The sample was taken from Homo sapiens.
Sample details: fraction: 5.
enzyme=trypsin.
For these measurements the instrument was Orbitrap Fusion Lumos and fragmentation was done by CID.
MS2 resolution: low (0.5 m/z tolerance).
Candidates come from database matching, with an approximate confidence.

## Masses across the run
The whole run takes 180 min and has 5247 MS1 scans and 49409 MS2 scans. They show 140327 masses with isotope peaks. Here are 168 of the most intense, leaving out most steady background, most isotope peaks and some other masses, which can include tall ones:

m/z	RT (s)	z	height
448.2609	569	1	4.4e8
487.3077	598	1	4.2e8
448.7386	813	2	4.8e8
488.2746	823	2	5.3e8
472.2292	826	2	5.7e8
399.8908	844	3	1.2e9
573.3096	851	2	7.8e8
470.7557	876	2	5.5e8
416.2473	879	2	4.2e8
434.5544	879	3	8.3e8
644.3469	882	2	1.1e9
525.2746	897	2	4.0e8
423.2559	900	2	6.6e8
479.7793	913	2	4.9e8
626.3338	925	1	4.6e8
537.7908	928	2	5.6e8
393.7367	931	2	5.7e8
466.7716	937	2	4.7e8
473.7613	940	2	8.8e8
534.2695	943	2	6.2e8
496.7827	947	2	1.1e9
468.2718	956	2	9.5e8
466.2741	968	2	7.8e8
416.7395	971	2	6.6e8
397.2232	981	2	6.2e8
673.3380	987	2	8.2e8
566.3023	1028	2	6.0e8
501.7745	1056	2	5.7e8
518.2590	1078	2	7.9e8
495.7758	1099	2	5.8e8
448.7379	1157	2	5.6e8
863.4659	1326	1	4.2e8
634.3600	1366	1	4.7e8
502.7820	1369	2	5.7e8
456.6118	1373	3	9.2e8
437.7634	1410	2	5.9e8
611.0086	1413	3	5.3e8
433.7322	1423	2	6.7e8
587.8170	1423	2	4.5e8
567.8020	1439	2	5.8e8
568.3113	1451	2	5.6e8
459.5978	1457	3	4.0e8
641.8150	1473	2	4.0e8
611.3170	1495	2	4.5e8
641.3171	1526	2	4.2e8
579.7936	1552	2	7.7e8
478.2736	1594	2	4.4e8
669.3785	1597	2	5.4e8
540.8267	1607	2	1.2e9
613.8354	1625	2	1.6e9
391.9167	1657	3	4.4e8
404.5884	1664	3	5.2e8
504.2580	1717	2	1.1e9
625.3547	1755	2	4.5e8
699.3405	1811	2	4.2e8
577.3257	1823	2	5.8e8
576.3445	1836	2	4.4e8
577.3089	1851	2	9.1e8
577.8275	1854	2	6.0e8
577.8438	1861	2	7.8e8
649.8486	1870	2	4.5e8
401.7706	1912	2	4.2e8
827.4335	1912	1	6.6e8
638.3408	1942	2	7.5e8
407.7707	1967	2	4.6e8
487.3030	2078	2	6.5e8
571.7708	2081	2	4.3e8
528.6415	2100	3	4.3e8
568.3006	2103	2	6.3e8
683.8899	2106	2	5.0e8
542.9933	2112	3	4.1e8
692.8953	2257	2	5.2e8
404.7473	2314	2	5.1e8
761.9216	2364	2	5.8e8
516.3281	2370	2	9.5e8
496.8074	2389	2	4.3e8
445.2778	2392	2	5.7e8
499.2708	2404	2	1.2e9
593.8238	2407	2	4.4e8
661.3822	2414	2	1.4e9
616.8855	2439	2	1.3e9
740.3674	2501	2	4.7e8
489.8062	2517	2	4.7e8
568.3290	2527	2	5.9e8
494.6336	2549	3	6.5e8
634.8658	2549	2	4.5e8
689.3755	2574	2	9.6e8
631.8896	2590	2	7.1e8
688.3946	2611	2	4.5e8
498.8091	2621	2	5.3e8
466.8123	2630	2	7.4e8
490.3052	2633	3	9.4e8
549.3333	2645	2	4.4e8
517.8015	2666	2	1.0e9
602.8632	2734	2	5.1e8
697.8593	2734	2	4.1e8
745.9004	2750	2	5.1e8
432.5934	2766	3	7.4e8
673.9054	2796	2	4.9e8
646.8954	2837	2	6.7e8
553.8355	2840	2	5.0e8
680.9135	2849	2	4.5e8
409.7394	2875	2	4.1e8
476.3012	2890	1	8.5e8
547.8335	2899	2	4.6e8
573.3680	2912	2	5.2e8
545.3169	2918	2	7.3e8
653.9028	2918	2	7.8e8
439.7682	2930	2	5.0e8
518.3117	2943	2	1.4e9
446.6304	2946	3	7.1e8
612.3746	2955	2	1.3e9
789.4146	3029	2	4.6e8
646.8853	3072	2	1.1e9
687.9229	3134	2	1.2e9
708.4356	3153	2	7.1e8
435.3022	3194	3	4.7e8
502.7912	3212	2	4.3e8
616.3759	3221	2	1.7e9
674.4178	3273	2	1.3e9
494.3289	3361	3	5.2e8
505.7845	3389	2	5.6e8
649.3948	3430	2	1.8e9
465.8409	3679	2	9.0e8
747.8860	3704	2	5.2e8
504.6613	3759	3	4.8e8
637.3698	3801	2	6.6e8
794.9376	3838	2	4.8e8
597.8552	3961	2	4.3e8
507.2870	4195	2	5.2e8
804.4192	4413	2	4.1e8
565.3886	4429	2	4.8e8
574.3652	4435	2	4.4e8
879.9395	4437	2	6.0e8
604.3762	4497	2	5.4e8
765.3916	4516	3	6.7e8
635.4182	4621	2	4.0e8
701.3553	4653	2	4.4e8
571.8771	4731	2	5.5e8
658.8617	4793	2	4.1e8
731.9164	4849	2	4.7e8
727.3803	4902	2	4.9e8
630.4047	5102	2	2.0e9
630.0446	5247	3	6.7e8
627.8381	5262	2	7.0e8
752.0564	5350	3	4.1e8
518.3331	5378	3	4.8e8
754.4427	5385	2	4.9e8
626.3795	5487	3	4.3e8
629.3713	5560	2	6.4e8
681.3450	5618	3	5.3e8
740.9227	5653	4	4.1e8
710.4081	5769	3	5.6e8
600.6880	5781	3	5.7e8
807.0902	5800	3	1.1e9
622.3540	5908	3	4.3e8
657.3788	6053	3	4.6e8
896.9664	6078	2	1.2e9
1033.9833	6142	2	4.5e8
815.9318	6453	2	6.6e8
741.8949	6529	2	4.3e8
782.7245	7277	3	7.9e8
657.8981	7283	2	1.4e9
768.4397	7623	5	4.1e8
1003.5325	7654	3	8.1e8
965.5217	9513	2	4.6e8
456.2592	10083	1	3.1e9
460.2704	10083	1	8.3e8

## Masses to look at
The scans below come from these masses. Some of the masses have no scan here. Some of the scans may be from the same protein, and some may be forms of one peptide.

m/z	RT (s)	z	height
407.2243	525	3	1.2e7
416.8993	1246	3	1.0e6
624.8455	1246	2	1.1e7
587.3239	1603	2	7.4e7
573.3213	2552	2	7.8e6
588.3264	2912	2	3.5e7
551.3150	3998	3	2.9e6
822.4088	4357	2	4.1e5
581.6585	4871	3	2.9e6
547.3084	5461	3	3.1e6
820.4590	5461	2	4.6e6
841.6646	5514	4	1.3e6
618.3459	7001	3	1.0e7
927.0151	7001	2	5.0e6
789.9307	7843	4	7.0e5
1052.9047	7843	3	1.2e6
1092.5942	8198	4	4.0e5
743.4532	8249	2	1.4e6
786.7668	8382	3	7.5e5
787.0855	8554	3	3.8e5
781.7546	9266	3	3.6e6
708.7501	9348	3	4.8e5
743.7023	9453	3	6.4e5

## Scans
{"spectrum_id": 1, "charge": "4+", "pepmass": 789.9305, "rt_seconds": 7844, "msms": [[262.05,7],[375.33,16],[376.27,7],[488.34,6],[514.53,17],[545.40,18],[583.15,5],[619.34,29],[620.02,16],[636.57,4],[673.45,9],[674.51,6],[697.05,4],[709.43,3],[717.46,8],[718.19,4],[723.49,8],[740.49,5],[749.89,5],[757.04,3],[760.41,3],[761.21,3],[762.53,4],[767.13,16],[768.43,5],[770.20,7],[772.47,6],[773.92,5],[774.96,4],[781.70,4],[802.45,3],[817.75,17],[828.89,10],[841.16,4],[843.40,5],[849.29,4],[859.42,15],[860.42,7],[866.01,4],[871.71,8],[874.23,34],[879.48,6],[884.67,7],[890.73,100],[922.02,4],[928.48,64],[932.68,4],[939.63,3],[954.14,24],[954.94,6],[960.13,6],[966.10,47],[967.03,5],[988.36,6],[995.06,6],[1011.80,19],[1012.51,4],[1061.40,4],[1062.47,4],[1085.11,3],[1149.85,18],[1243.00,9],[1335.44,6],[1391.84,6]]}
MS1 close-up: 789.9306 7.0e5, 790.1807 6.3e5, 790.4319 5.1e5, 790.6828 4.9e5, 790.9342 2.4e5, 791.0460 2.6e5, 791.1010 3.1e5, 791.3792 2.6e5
Identified fragments: 262.05 (y2), 375.33 (y3), 488.34 (y4), 545.40 (y5), 673.45 (y6), 802.45 (y7), 859.42 (y8), 762.53 (y13++), 514.53 (b5++), 619.34 (b7++), 717.46 (b9++), 817.75 (b11++), 874.23 (b12++), 954.14 (b13++), 1011.80 (b14++), 1085.11 (b15++), 1149.85 (b16++), 1243.00 (b18++), 1335.44 (b20++), 1391.84 (b21++), 860.42 (y8 isotope)
Sequences that fit:
* [TMT6plex]-ETPLK[TMT6plex]PIPVEALC[Carbamidomethyl]DFEGEQGLISR	99%

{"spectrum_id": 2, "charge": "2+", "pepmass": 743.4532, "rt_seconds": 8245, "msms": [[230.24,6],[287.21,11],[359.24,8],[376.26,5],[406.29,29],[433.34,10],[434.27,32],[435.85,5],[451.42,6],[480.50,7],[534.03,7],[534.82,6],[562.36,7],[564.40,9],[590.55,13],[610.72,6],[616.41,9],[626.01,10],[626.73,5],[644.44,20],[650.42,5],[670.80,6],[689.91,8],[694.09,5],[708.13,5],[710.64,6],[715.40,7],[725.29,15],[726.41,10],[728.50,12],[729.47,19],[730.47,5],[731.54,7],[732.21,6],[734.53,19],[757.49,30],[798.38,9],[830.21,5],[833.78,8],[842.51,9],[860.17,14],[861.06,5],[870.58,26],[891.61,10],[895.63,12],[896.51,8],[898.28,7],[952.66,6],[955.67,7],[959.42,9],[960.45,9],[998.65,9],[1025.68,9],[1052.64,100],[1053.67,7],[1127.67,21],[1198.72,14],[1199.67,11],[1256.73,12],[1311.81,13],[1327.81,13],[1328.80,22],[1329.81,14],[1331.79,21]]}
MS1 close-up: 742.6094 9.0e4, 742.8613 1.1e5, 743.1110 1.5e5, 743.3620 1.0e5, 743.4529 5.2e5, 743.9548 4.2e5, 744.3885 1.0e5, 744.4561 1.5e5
Identified fragments: 359.24 (y3), 729.47 (y6), 842.51 (y7), 955.67 (y8), 1052.64 (y9), 287.21 (b1), 434.27 (b2), 644.44 (b4), 757.49 (b5), 870.58 (b6), 998.65 (b7), 1127.67 (b8), 1198.72 (b9), 1311.81 (b10), 406.29 (a2), 616.41 (y5 or a4), 734.53 (parent-H2O++), 730.47 (y6 isotope), 1053.67 (y9 isotope)
Sequences that fit:
* [TMT6plex]-GFPLLLQEALR	99%

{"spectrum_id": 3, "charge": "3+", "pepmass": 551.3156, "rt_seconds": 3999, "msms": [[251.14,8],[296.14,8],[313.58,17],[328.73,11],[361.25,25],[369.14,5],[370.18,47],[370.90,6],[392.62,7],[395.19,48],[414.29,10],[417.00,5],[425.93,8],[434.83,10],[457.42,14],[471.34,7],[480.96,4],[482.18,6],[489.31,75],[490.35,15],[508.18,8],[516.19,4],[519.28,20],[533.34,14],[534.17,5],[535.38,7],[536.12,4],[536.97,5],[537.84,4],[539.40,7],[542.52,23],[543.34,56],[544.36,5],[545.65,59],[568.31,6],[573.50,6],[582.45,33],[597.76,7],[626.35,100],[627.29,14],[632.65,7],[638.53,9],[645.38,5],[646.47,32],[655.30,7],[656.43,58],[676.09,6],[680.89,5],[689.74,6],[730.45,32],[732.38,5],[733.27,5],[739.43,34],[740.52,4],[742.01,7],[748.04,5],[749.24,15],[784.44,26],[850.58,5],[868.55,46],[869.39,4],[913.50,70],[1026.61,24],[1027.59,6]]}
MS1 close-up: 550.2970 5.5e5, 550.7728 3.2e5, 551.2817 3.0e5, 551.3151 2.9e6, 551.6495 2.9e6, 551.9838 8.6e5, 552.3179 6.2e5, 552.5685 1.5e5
Identified fragments: 361.25 (y3), 489.31 (y4), 626.35 (y5), 313.58 (y5++), 370.18 (y6++), 868.55 (y7), 434.83 (y7++), 655.30 (y11++), 414.29 (b2), 543.34 (b3), 656.43 (b4), 328.73 (b4++), 784.44 (b5), 913.50 (b6), 457.42 (b6++), 1026.61 (b7), 582.45 (b8++), 646.47 (b9++), 471.34 (y4-H2O), 425.93 (y7-H2O++), 730.45 (b11-H2O++), 739.43 (y6 or b11++), 545.65 (parent-H2O+++), 490.35 (y4 isotope), 544.36 (b3 isotope), 627.29 (y5 isotope), 869.39 (y7 isotope), 1027.59 (b7 isotope)
Sequences that fit:
* [TMT6plex]-LAEIQELHQSVR	99%

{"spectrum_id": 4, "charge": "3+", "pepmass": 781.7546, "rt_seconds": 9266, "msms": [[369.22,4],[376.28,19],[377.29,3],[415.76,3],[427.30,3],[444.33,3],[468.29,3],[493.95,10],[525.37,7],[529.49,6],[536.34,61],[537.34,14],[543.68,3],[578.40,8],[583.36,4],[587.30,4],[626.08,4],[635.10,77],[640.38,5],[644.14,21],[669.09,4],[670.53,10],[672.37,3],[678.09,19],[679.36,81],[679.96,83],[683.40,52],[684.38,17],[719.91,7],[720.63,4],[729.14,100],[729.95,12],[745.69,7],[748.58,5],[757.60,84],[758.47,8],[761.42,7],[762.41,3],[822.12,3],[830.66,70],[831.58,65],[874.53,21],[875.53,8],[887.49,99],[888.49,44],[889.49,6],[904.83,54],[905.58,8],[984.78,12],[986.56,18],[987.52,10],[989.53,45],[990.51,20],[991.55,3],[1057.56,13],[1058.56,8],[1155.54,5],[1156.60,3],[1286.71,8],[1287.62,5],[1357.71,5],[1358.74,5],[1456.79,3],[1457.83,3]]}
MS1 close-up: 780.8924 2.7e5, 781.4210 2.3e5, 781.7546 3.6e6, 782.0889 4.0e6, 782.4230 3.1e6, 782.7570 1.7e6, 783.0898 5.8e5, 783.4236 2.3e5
Identified fragments: 376.28 (y1), 536.34 (y2), 683.40 (y3), 415.76 (y4++), 887.49 (y5), 444.33 (y5++), 986.56 (y6), 493.95 (y6++), 1057.56 (y7), 529.49 (y7++), 678.09 (y10++), 761.42 (b5), 874.53 (b6), 989.53 (b7), 587.30 (b9++), 1286.71 (b10), 644.14 (b10++), 1357.71 (b11), 679.36 (b11++), 1456.79 (b12), 729.14 (b12++), 757.60 (b13++), 904.83 (b15++), 984.78 (b16++), 578.40 (b9-H2O++), 635.10 (b10-H2O++), 670.53 (b11-H2O++), 719.91 (b12-H2O++), 748.58 (b13-H2O++), 822.12 (b14-H2O++), 830.66 (y4 or b14++), 377.29 (y1 isotope), 537.34 (y2 isotope), 684.38 (y3 isotope), 762.41 (b5 isotope), 875.53 (b6 isotope), 888.49 (y5 isotope), 987.52 (y6 isotope), 990.51 (b7 isotope), 1058.56 (y7 isotope), 1287.62 (b10 isotope), 1358.74 (b11 isotope)
Sequences that fit:
* [TMT6plex]-MSIAELDPSIAVGFFC[Carbamidomethyl]K[TMT6plex]	99%

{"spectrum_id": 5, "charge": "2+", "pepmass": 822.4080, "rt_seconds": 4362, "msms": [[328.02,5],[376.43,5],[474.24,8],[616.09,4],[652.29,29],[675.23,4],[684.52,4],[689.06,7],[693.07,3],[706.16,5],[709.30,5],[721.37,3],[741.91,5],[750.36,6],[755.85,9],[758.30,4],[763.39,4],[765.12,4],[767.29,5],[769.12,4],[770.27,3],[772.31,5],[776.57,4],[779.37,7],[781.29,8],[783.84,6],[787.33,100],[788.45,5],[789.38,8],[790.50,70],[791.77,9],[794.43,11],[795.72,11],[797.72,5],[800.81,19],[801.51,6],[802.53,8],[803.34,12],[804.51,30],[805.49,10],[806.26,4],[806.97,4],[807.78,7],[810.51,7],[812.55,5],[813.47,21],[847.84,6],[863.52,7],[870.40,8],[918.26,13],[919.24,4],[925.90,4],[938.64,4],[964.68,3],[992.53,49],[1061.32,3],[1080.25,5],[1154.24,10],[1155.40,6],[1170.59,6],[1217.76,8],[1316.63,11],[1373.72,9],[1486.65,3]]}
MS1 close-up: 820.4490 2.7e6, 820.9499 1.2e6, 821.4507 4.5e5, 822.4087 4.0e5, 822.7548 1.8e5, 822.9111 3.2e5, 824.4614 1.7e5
Identified fragments: 328.02 (y3), 652.29 (y6), 781.29 (y7), 1170.59 (y10), 474.24 (b2), 750.36 (b4), 863.52 (b5), 992.53 (b6), 1217.76 (b8), 1316.63 (b9), 1373.72 (b10), 755.85 (b11++), 763.39 (y7-H2O), 813.47 (parent-H2O++)
Sequences that fit:
* [TMT6plex]-EDLYLEPQVGHD	99%

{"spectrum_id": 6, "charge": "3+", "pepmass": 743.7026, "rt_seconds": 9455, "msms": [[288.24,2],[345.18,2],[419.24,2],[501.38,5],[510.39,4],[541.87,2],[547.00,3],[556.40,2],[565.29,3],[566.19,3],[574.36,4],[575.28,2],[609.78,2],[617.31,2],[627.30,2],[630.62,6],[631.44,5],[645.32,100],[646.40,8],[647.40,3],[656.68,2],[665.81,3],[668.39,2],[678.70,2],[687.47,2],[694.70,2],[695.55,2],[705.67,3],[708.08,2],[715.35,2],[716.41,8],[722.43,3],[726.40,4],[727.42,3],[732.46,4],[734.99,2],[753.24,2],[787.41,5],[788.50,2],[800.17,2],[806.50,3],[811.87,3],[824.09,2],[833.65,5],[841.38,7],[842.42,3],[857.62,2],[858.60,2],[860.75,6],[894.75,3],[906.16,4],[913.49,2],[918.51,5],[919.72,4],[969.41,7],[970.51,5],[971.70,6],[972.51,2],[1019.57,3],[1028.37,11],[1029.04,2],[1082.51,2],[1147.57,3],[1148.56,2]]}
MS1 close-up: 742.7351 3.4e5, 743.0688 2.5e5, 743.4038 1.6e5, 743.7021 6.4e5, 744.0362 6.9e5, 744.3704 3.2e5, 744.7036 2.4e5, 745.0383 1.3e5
Identified fragments: 726.40 (y5), 841.38 (y6), 969.41 (y7), 1082.51 (y8), 787.41 (b5), 918.51 (b6), 1019.57 (b7), 1147.57 (b8), 574.36 (b8++), 1028.37 (b15++), 788.50 (b5 isotope), 842.42 (y6 isotope), 970.51 (y7 isotope), 1148.56 (b8 isotope)
Sequences that fit:
* [TMT6plex]-TVEDIMTQLQDC[Carbamidomethyl]FMIR	90%

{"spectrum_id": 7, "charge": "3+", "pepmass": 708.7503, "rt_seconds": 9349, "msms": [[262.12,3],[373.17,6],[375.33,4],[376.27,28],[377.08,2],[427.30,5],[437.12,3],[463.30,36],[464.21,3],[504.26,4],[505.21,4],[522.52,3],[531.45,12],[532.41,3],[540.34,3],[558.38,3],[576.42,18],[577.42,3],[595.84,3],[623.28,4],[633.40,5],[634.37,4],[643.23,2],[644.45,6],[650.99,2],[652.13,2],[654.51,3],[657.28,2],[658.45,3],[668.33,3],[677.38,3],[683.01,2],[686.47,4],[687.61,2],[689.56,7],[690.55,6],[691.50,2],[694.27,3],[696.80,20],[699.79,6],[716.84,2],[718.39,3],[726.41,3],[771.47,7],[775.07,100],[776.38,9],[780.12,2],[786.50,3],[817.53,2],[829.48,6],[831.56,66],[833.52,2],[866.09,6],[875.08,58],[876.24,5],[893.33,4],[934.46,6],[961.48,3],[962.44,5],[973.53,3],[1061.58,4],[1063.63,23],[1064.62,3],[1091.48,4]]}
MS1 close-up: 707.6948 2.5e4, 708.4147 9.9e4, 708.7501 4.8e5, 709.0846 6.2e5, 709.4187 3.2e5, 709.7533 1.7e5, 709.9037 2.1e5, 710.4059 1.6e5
Identified fragments: 376.27 (y1), 463.30 (y2), 576.42 (y3), 689.56 (y4), 817.53 (y5), 1061.58 (y7), 531.45 (y7++), 595.84 (y8++), 677.38 (y9++), 658.45 (b4), 771.47 (b5), 934.46 (b6), 1063.63 (b7), 718.39 (b10++), 775.07 (b11++), 831.56 (b12++), 875.08 (b13++), 558.38 (y3-H2O), 377.08 (y1 isotope), 464.21 (y2 isotope), 577.42 (y3 isotope), 1064.62 (b7 isotope)
Sequences that fit:
* [TMT6plex]-LSEVIYEPFQLLSK[TMT6plex]	99%

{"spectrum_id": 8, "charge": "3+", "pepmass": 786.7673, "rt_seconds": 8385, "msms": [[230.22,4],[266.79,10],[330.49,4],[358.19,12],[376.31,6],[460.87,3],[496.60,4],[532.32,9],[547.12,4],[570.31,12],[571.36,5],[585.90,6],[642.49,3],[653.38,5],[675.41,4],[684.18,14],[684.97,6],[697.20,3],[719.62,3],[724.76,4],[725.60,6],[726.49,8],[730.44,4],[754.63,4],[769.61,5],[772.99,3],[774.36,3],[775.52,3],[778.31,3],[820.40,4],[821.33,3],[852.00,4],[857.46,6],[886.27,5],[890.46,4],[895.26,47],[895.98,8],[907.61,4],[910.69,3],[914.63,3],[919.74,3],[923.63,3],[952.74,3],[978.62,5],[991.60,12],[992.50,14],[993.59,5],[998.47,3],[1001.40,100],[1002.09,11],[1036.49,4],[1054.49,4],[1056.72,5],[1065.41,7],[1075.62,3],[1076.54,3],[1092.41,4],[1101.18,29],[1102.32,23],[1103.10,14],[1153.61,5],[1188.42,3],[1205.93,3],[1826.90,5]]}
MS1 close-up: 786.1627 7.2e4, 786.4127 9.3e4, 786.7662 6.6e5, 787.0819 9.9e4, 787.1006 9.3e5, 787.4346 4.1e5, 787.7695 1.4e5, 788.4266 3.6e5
Identified fragments: 376.31 (y1), 532.32 (y2), 266.79 (y2++), 907.61 (y5), 978.62 (y6), 895.26 (y13++), 952.74 (y14++), 1001.40 (y15++), 358.19 (b1), 570.31 (b3), 820.40 (b5), 1054.49 (b7), 1153.61 (b8), 726.49 (b11++), 1826.90 (b14), 890.46 (y5-NH3), 1075.62 (y7-NH3), 1036.49 (b7-H2O), 571.36 (b3 isotope), 1076.54 (y7-NH3 isotope)
Sequences that fit:
* [TMT6plex]-QPDSYFSVLNAFIDRK[TMT6plex]	99%

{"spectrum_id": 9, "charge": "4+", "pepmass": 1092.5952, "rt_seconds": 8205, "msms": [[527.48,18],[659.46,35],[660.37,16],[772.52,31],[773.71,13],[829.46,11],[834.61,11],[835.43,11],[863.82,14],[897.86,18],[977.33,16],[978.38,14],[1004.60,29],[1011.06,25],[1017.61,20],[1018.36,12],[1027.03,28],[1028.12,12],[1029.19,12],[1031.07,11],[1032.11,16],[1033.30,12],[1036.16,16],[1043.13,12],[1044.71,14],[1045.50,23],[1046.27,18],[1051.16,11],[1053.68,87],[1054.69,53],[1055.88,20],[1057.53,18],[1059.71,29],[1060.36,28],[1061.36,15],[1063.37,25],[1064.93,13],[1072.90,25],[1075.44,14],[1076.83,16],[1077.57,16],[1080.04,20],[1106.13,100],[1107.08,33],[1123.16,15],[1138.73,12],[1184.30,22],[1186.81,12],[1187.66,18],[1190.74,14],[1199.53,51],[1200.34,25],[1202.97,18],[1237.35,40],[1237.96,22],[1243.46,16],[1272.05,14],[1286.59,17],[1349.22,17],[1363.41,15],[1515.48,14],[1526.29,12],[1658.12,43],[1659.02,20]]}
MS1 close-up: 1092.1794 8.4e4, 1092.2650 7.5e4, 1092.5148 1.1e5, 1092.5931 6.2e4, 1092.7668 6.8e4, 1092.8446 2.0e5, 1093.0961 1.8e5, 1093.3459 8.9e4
Identified fragments: 659.46 (y4), 772.52 (y5), 1053.68 (y8), 527.48 (y8++), 1526.29 (y30++), 1051.16 (y31+++), 1658.12 (b31++), 1199.53 (b8-H2O), 1080.04 (b19-H2O++), 835.43 (a5), 660.37 (y4 isotope), 773.71 (y5 isotope), 1054.69 (y8 isotope), 1200.34 (b8-H2O isotope)
Sequences that fit:
* [TMT6plex]-EDLYLEPQVGHDPAGPAASPVLADGLSVSQAPAILPVSK[TMT6plex]	90%

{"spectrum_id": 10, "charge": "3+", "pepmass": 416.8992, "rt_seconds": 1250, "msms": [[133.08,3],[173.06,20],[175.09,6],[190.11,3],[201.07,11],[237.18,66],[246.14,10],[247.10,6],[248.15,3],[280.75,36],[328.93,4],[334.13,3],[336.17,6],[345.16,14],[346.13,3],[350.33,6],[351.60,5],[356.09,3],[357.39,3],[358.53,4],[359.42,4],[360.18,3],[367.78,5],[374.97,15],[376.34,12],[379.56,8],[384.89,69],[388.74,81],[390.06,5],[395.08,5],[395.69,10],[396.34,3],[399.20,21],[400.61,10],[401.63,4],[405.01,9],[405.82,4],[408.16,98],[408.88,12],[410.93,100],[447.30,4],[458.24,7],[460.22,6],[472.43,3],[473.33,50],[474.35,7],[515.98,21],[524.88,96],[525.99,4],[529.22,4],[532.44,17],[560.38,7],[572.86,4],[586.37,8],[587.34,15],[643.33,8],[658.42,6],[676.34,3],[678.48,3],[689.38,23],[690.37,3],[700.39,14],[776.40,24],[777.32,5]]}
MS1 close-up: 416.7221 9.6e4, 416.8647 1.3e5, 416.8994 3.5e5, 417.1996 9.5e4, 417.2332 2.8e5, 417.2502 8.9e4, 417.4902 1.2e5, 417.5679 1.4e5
Identified fragments: 376.34 (y1), 237.18 (y2++ or b2++), 280.75 (y3++ or b3++), 345.16 (b4++ or y4++), 388.74 (y5++ or b5++), 473.33 (y2 or b2), 689.38 (b4 or y4), 776.40 (b5 or y5), 410.93 (parent-H2O+++)
Sequences that fit:
* [TMT6plex]-QDSESPK[TMT6plex]	98%

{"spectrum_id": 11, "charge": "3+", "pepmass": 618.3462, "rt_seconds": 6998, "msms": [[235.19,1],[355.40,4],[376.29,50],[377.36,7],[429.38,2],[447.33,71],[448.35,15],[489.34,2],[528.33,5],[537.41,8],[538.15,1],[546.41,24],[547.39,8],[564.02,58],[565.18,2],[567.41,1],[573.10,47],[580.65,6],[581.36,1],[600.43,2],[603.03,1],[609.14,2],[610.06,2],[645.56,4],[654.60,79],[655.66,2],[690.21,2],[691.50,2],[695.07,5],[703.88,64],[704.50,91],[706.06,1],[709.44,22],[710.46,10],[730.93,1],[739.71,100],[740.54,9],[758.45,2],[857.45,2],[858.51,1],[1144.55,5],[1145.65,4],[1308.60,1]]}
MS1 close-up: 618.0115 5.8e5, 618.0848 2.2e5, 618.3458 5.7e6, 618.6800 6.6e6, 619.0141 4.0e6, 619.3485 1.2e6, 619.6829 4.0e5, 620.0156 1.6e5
Identified fragments: 376.29 (y1), 447.33 (y2), 546.41 (y3), 709.44 (y4), 355.40 (y4++), 758.45 (b4), 857.45 (b5), 537.41 (b7++), 1144.55 (b8), 573.10 (b8++), 654.60 (b9++), 703.88 (b10++), 739.71 (b11++), 564.02 (b8-H2O++), 645.56 (b9-H2O++), 695.07 (b10-H2O++), 377.36 (y1 isotope), 448.35 (y2 isotope), 547.39 (y3 isotope), 710.46 (y4 isotope), 858.51 (b5 isotope), 1145.65 (b8 isotope)
Sequences that fit:
* [TMT6plex]-YFFAVDTAYVAK[TMT6plex]	99%

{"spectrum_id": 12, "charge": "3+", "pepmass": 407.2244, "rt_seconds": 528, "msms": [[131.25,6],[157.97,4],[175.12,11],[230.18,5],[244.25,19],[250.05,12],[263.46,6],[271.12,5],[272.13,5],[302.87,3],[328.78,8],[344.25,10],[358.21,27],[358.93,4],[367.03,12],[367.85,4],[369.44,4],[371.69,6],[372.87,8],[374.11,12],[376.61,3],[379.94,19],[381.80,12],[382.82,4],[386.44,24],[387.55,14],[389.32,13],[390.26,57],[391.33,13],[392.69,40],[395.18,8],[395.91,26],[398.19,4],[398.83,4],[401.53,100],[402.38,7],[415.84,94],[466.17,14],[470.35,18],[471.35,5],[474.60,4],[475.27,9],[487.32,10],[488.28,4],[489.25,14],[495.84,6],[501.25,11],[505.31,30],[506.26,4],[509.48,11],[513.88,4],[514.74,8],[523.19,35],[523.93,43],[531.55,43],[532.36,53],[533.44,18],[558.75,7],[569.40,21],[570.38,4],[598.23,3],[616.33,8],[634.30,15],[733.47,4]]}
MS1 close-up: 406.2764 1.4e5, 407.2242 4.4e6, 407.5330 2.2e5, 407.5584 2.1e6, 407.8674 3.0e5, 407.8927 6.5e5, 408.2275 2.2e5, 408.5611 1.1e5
Identified fragments: 175.12 (y1), 390.26 (y3), 505.31 (y4), 634.30 (y5), 733.47 (y6), 487.32 (b2), 415.84 (b5++), 466.17 (b6++), 523.19 (b7++), 272.13 (y2-NH3), 470.35 (b2-NH3), 569.40 (b3-NH3), 244.25 (b2++ or y4-H2O++), 358.21 (b4++ or y6-H2O++), 401.53 (parent-H2O+++), 391.33 (y3 isotope), 471.35 (b2-NH3 isotope), 506.26 (y4 isotope), 570.38 (b3-NH3 isotope)
Sequences that fit:
* [TMT6plex]-TRVEDTNR	99%

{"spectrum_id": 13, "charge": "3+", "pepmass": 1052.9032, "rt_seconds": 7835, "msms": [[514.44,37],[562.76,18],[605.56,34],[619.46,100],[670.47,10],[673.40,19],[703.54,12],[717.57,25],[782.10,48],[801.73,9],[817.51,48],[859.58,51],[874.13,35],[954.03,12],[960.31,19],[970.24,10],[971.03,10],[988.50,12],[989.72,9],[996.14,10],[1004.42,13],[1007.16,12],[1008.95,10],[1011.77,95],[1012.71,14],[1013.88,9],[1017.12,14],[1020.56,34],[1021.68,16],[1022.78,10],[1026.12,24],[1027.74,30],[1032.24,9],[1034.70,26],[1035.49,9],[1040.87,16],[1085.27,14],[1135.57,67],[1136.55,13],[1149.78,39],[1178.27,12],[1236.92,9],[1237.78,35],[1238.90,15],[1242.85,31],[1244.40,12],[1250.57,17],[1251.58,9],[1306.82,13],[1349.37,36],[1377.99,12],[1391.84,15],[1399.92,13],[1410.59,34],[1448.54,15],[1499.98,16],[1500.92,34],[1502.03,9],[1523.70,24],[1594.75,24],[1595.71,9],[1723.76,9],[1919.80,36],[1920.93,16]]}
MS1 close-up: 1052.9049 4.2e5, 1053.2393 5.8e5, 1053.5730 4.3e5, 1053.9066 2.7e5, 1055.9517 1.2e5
Same neutral mass as scan 1, in a different charge state and at about the same time. Shared peaks include scan 1's b13++, b14++, b15++, b16++, b18++, b21++, y6 and y8.
Identified fragments: 673.40 (y6), 859.58 (y8), 988.50 (y9), 1135.57 (y10), 1250.57 (y11), 1410.59 (y12), 1523.70 (y13), 1594.75 (y14), 1723.76 (y15), 1919.80 (y17), 960.31 (y17++), 1017.12 (y18++), 1244.40 (y20++), 1349.37 (y22++), 1399.92 (y23++), 670.47 (b4), 1027.74 (b5), 514.44 (b5++), 562.76 (b6++), 1237.78 (b7), 619.46 (b7++), 717.57 (b9++), 782.10 (b10++), 817.51 (b11++), 874.13 (b12++), 954.03 (b13++), 1011.77 (b14++), 1085.27 (b15++), 1149.78 (b16++), 1178.27 (b17++), 1242.85 (b18++), 1391.84 (b21++), 1448.54 (b22++), 1306.82 (b19++ or a8), 1136.55 (y10 isotope), 1238.90 (b7 isotope), 1251.58 (y11 isotope), 1595.71 (y14 isotope), 1920.93 (y17 isotope)
Sequences that fit:
* [TMT6plex]-ETPLK[TMT6plex]PIPVEALC[Carbamidomethyl]DFEGEQGLISR	99%

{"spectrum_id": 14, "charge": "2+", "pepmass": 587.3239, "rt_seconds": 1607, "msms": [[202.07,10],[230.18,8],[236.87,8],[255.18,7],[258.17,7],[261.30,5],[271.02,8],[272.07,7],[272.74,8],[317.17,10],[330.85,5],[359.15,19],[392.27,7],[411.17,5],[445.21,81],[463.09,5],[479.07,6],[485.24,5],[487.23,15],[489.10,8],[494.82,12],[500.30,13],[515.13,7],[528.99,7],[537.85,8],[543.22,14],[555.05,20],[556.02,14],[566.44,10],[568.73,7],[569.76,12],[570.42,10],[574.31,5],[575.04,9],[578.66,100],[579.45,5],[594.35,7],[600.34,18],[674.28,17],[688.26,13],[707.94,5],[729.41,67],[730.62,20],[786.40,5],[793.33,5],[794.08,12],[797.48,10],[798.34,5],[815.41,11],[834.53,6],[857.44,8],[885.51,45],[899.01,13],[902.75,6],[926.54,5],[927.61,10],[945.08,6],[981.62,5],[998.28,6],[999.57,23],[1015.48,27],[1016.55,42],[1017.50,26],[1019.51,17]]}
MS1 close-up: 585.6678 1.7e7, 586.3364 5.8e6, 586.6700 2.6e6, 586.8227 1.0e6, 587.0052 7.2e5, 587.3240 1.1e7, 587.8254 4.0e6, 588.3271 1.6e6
Identified fragments: 445.21 (y4), 574.31 (y5), 815.41 (y7), 359.15 (b1), 487.23 (b2), 600.34 (b3), 729.41 (b4), 786.40 (b5), 885.51 (b6), 999.57 (b7), 981.62 (b7-H2O), 857.44 (a6), 578.66 (parent-H2O++)
Sequences that fit:
* [TMT6plex]-EQLEGVNR	99%

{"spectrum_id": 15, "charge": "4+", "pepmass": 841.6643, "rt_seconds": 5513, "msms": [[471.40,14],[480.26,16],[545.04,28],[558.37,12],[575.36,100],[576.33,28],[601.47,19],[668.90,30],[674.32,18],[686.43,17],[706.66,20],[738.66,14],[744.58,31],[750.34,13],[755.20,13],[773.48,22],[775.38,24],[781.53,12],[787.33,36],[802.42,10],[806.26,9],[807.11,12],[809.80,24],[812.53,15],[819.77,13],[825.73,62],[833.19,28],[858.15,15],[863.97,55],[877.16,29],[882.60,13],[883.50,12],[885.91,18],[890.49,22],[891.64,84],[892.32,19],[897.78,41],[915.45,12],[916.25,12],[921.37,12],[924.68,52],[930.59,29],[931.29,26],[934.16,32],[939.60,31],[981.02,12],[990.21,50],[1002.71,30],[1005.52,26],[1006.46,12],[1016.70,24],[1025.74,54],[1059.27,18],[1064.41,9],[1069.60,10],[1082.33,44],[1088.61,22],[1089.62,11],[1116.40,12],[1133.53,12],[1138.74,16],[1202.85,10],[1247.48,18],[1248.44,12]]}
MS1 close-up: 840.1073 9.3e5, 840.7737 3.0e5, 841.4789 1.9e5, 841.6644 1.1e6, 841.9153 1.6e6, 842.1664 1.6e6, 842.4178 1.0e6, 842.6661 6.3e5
Identified fragments: 575.36 (y5), 674.32 (y6), 775.38 (y7), 890.49 (y8), 1005.52 (y9), 1133.53 (y10), 1247.48 (y11), 939.60 (y16++), 990.21 (y17++), 1025.74 (y18++), 1082.33 (y19++), 1138.74 (y20++), 558.37 (b3), 686.43 (b4), 773.48 (b5), 1088.61 (b7), 812.53 (b12++), 877.16 (b13++), 934.16 (b14++), 1002.71 (b15++), 1059.27 (b16++), 744.58 (b17+++), 787.33 (b18+++), 825.73 (b19+++), 863.97 (b20+++), 897.78 (b21+++), 1016.70 (y26+++ or y18-H2O++), 576.33 (y5 isotope), 1006.46 (y9 isotope), 1089.62 (b7 isotope), 1248.44 (y11 isotope)
Sequences that fit:
* [TMT6plex]-SLQQSWELLATHENHLNQDDTVPESSR	99%

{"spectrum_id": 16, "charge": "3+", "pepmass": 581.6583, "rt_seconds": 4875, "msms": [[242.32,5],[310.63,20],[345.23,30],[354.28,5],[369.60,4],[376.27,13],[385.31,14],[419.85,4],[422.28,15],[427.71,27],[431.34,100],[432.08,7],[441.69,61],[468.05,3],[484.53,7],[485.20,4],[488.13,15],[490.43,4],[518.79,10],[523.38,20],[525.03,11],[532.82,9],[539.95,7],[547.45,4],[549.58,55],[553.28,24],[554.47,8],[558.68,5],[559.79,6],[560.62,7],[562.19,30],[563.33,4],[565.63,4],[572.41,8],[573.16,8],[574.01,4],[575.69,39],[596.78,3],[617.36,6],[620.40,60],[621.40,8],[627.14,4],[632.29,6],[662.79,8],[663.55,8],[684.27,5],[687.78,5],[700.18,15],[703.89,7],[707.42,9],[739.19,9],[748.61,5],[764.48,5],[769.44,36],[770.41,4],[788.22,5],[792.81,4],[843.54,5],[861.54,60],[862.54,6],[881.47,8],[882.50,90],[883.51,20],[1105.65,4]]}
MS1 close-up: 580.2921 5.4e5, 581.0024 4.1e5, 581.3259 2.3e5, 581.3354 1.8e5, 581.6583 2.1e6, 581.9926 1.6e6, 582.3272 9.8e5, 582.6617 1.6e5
Identified fragments: no ion series assigned
Sequences that fit: no reliable match

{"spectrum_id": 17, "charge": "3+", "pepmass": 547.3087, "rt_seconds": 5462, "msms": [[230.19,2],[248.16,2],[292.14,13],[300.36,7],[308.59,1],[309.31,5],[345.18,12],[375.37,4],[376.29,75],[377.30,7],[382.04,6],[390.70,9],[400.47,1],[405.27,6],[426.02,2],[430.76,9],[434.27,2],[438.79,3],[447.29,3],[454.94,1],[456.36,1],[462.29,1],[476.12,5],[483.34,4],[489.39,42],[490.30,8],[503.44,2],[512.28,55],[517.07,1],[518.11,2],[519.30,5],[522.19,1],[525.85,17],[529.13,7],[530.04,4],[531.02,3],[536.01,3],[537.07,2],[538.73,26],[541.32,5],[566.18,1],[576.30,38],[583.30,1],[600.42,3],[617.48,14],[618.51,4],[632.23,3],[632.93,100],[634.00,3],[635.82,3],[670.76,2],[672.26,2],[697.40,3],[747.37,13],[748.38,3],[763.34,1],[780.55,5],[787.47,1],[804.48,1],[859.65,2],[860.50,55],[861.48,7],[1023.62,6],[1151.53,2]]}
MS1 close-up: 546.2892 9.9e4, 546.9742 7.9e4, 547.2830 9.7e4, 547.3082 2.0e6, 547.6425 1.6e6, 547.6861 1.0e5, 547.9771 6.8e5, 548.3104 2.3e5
Identified fragments: 376.29 (y1), 489.39 (y2), 617.48 (y3), 309.31 (y3++), 780.55 (y4), 390.70 (y4++), 447.29 (y5++), 747.37 (b4), 860.50 (b5), 430.76 (b5++), 1023.62 (b6), 1151.53 (b7), 576.30 (b7++), 632.93 (b8++), 512.28 (b6++ or y6++), 377.30 (y1 isotope), 490.30 (y2 isotope), 748.38 (b4 isotope), 861.48 (b5 isotope)
Sequences that fit:
* [TMT6plex]-C[Carbamidomethyl]DLEIYQLK[TMT6plex]	99%

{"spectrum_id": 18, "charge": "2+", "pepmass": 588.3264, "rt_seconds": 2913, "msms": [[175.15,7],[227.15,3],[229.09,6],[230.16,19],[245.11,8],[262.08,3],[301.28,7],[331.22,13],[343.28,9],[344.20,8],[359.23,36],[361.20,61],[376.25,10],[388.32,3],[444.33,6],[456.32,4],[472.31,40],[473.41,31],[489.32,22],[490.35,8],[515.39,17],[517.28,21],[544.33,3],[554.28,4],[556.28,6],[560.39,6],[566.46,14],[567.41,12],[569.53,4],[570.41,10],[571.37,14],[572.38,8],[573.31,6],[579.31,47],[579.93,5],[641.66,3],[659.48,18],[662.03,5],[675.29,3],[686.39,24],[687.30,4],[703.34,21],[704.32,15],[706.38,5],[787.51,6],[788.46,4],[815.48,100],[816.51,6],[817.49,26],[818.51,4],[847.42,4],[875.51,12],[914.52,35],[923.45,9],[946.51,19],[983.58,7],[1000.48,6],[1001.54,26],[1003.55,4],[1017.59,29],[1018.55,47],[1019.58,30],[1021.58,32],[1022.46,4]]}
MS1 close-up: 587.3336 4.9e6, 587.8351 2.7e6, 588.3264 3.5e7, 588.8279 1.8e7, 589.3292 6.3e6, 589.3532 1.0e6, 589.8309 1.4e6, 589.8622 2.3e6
Identified fragments: 175.15 (y1), 262.08 (y2), 361.20 (y3), 704.32 (y6), 817.49 (y7), 359.23 (b1), 472.31 (b2), 686.39 (b4), 815.48 (b5), 914.52 (b6), 1001.54 (b7), 245.11 (y2-NH3), 343.28 (y3-H2O), 571.37 (y5-H2O), 983.58 (b7-H2O), 331.22 (a1), 444.33 (a2), 787.51 (a5), 579.31 (parent-H2O++), 816.51 (b5 isotope), 818.51 (y7 isotope)
Sequences that fit:
* [TMT6plex]-ELDVEVSR	99%

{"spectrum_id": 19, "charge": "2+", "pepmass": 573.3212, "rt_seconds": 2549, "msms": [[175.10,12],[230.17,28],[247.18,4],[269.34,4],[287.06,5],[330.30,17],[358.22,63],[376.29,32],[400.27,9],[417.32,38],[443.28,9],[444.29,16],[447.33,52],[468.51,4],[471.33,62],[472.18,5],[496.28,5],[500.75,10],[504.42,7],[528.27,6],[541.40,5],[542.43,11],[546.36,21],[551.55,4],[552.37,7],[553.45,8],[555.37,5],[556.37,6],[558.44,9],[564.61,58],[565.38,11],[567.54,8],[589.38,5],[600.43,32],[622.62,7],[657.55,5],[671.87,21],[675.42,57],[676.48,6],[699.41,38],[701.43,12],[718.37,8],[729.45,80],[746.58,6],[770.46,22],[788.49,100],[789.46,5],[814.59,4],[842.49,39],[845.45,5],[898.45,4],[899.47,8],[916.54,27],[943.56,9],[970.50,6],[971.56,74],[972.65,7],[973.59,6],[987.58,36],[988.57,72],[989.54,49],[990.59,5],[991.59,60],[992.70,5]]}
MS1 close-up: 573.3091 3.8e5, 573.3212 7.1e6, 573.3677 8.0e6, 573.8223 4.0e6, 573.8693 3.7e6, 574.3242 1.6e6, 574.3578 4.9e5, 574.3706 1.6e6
Identified fragments: 175.10 (y1), 417.32 (y3), 546.36 (y4), 675.42 (y5), 788.49 (y6), 358.22 (b1), 471.33 (b2), 600.43 (b3), 729.45 (b4), 842.49 (b5), 971.56 (b6), 400.27 (y3-NH3), 528.27 (y4-H2O), 770.46 (y6-H2O), 330.30 (a1), 443.28 (a2), 701.43 (a4), 814.59 (a5), 943.56 (a6), 564.61 (parent-H2O++), 472.18 (b2 isotope), 676.48 (y5 isotope), 789.46 (y6 isotope), 972.65 (b6 isotope)
Sequences that fit:
* [TMT6plex]-QLEELER	90%
* [TMT6plex]-QIEEIER	10%

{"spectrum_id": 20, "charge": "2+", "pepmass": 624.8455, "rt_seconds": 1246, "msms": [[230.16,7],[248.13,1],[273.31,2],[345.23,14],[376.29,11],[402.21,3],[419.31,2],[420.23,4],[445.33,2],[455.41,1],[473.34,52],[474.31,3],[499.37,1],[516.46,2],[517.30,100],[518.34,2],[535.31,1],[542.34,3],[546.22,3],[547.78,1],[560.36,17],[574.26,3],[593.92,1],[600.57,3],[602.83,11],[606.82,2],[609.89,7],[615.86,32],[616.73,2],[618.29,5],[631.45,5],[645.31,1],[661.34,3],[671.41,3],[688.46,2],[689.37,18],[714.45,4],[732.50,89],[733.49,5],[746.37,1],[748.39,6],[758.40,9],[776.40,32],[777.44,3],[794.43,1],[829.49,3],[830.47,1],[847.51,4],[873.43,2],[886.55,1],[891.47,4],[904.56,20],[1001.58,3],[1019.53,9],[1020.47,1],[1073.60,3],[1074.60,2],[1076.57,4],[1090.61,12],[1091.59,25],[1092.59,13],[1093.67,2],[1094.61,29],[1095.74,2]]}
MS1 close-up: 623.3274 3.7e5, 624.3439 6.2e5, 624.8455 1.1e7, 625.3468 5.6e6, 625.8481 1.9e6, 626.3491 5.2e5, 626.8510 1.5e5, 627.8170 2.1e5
Identified fragments: 376.29 (y1), 473.34 (y2), 345.23 (y4++), 776.40 (y5), 891.47 (y6), 661.34 (a4), 748.39 (a5), 560.36 (y3 or b3), 689.37 (y4 or b4), 758.40 (b5-H2O or y5-H2O), 615.86 (parent-H2O++), 474.31 (y2 isotope), 777.44 (y5 isotope)
Sequences that fit:
* [TMT6plex]-QDSESPK[TMT6plex]	90%
* [TMT6plex]-DQSESPK[TMT6plex]	10%

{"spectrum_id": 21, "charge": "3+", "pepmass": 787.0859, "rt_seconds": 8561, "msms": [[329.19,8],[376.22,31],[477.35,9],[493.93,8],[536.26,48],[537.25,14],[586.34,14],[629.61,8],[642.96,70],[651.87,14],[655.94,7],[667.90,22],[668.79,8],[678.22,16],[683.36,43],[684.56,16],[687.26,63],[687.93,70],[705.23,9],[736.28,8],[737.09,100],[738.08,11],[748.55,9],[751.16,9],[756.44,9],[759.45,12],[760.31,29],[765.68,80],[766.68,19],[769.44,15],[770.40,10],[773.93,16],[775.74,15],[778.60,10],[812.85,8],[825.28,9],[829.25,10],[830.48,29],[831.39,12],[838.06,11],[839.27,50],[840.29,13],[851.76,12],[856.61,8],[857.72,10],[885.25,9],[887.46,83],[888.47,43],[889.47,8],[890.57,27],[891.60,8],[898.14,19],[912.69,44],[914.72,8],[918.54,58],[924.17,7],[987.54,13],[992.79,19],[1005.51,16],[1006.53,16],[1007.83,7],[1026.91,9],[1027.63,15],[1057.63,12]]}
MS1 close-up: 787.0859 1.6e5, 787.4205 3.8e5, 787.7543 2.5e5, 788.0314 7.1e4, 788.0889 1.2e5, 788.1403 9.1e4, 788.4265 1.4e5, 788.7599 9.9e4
Compared with scan 4, this peptide measures about 15.99 Da heavier. Recurring here: scan 4's y1, y2, y3, y5, y6++ and y7. Shifted by that mass, divided by the ion's charge: scan 4's b6 to 890.57, b7 to 1005.51, b10++ to 651.87, b11++ to 687.26, b12++ to 737.09.
Identified fragments: 376.22 (y1), 536.26 (y2), 683.36 (y3), 830.48 (y4), 887.46 (y5), 493.93 (y6++), 1057.63 (y7), 629.61 (y9++), 856.61 (y13++), 890.57 (b6), 1005.51 (b7), 651.87 (b10++), 687.26 (b11++), 737.09 (b12++), 765.68 (b13++), 839.27 (b14++), 912.69 (b15++), 987.54 (b7-H2O), 642.96 (b10-H2O++), 756.44 (b13-H2O++), 537.25 (y2 isotope), 684.56 (y3 isotope), 831.39 (y4 isotope), 888.47 (y5 isotope), 891.60 (b6 isotope)
Sequences that fit:
* [TMT6plex]-M[Oxidation]SIAELDPSIAVGFFC[Carbamidomethyl]K[TMT6plex]	99%

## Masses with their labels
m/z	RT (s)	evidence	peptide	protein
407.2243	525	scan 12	[TMT6plex]-TRVEDTNR	PPL
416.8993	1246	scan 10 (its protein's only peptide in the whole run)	[TMT6plex]-QDSESPK[TMT6plex]	ZNF800 (rests on one peptide)
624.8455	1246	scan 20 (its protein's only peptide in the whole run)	[TMT6plex]-QDSESPK[TMT6plex]	ZNF800 (rests on one peptide)
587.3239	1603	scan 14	[TMT6plex]-EQLEGVNR	CCDC22
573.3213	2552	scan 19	[TMT6plex]-QLEELER	PPL (or a close relative)
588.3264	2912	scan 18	[TMT6plex]-ELDVEVSR	PPL
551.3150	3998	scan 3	[TMT6plex]-LAEIQELHQSVR	CCDC22
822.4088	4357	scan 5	[TMT6plex]-EDLYLEPQVGHD	TEX2
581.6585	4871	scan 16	unknown	-
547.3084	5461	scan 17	[TMT6plex]-C[Carbamidomethyl]DLEIYQLK[TMT6plex]	PPL
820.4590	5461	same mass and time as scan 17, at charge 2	[TMT6plex]-C[Carbamidomethyl]DLEIYQLK[TMT6plex]	PPL
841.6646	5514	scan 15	[TMT6plex]-SLQQSWELLATHENHLNQDDTVPESSR	PPL
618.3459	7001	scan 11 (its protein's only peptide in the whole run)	[TMT6plex]-YFFAVDTAYVAK[TMT6plex]	YIF1A (rests on one peptide)
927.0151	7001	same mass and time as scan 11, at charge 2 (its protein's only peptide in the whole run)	[TMT6plex]-YFFAVDTAYVAK[TMT6plex]	YIF1A (rests on one peptide)
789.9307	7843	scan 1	[TMT6plex]-ETPLK[TMT6plex]PIPVEALC[Carbamidomethyl]DFEGEQGLISR	PPL
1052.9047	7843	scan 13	[TMT6plex]-ETPLK[TMT6plex]PIPVEALC[Carbamidomethyl]DFEGEQGLISR	PPL
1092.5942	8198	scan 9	[TMT6plex]-EDLYLEPQVGHDPAGPAASPVLADGLSVSQAPAILPVSK[TMT6plex]	TEX2
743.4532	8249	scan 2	[TMT6plex]-GFPLLLQEALR	KIFC3
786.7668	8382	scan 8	[TMT6plex]-QPDSYFSVLNAFIDRK[TMT6plex]	ATG4B
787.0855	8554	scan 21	[TMT6plex]-M[Oxidation]SIAELDPSIAVGFFC[Carbamidomethyl]K[TMT6plex]	ATG4B
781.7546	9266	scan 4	[TMT6plex]-MSIAELDPSIAVGFFC[Carbamidomethyl]K[TMT6plex]	ATG4B
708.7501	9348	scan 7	[TMT6plex]-LSEVIYEPFQLLSK[TMT6plex]	TEX2
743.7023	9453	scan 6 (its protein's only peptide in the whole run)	[TMT6plex]-TVEDIMTQLQDC[Carbamidomethyl]FMIR	CNNM4 (rests on one peptide)

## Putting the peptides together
- Scans 1, 12, 13, 15, 17, 18 and 19: 6 peptides of Periplakin (PPL, O60437). These scans cover residues 396-419, 588-595, 620-646, 1265-1273, 1402-1408 and 1532-1539 of its 1756 residues. 1 of the peptides could also come from a close relative.
- Scans 3 and 14: 2 peptides of Coiled-coil domain-containing protein 22 (CCDC22, O60826). These scans cover residues 339-346 and 450-461 of its 627 residues.
- Scans 4, 8 and 21: 2 peptides of Cysteine protease ATG4B (ATG4B, Q9Y4P1). These scans cover residues 104-119 and 308-324 of its 393 residues.
- Scans 5, 7 and 9: 3 peptides of Testis-expressed protein 2 (TEX2, Q8IWB9). These scans cover residues 73-111 and 294-307 of its 1127 residues.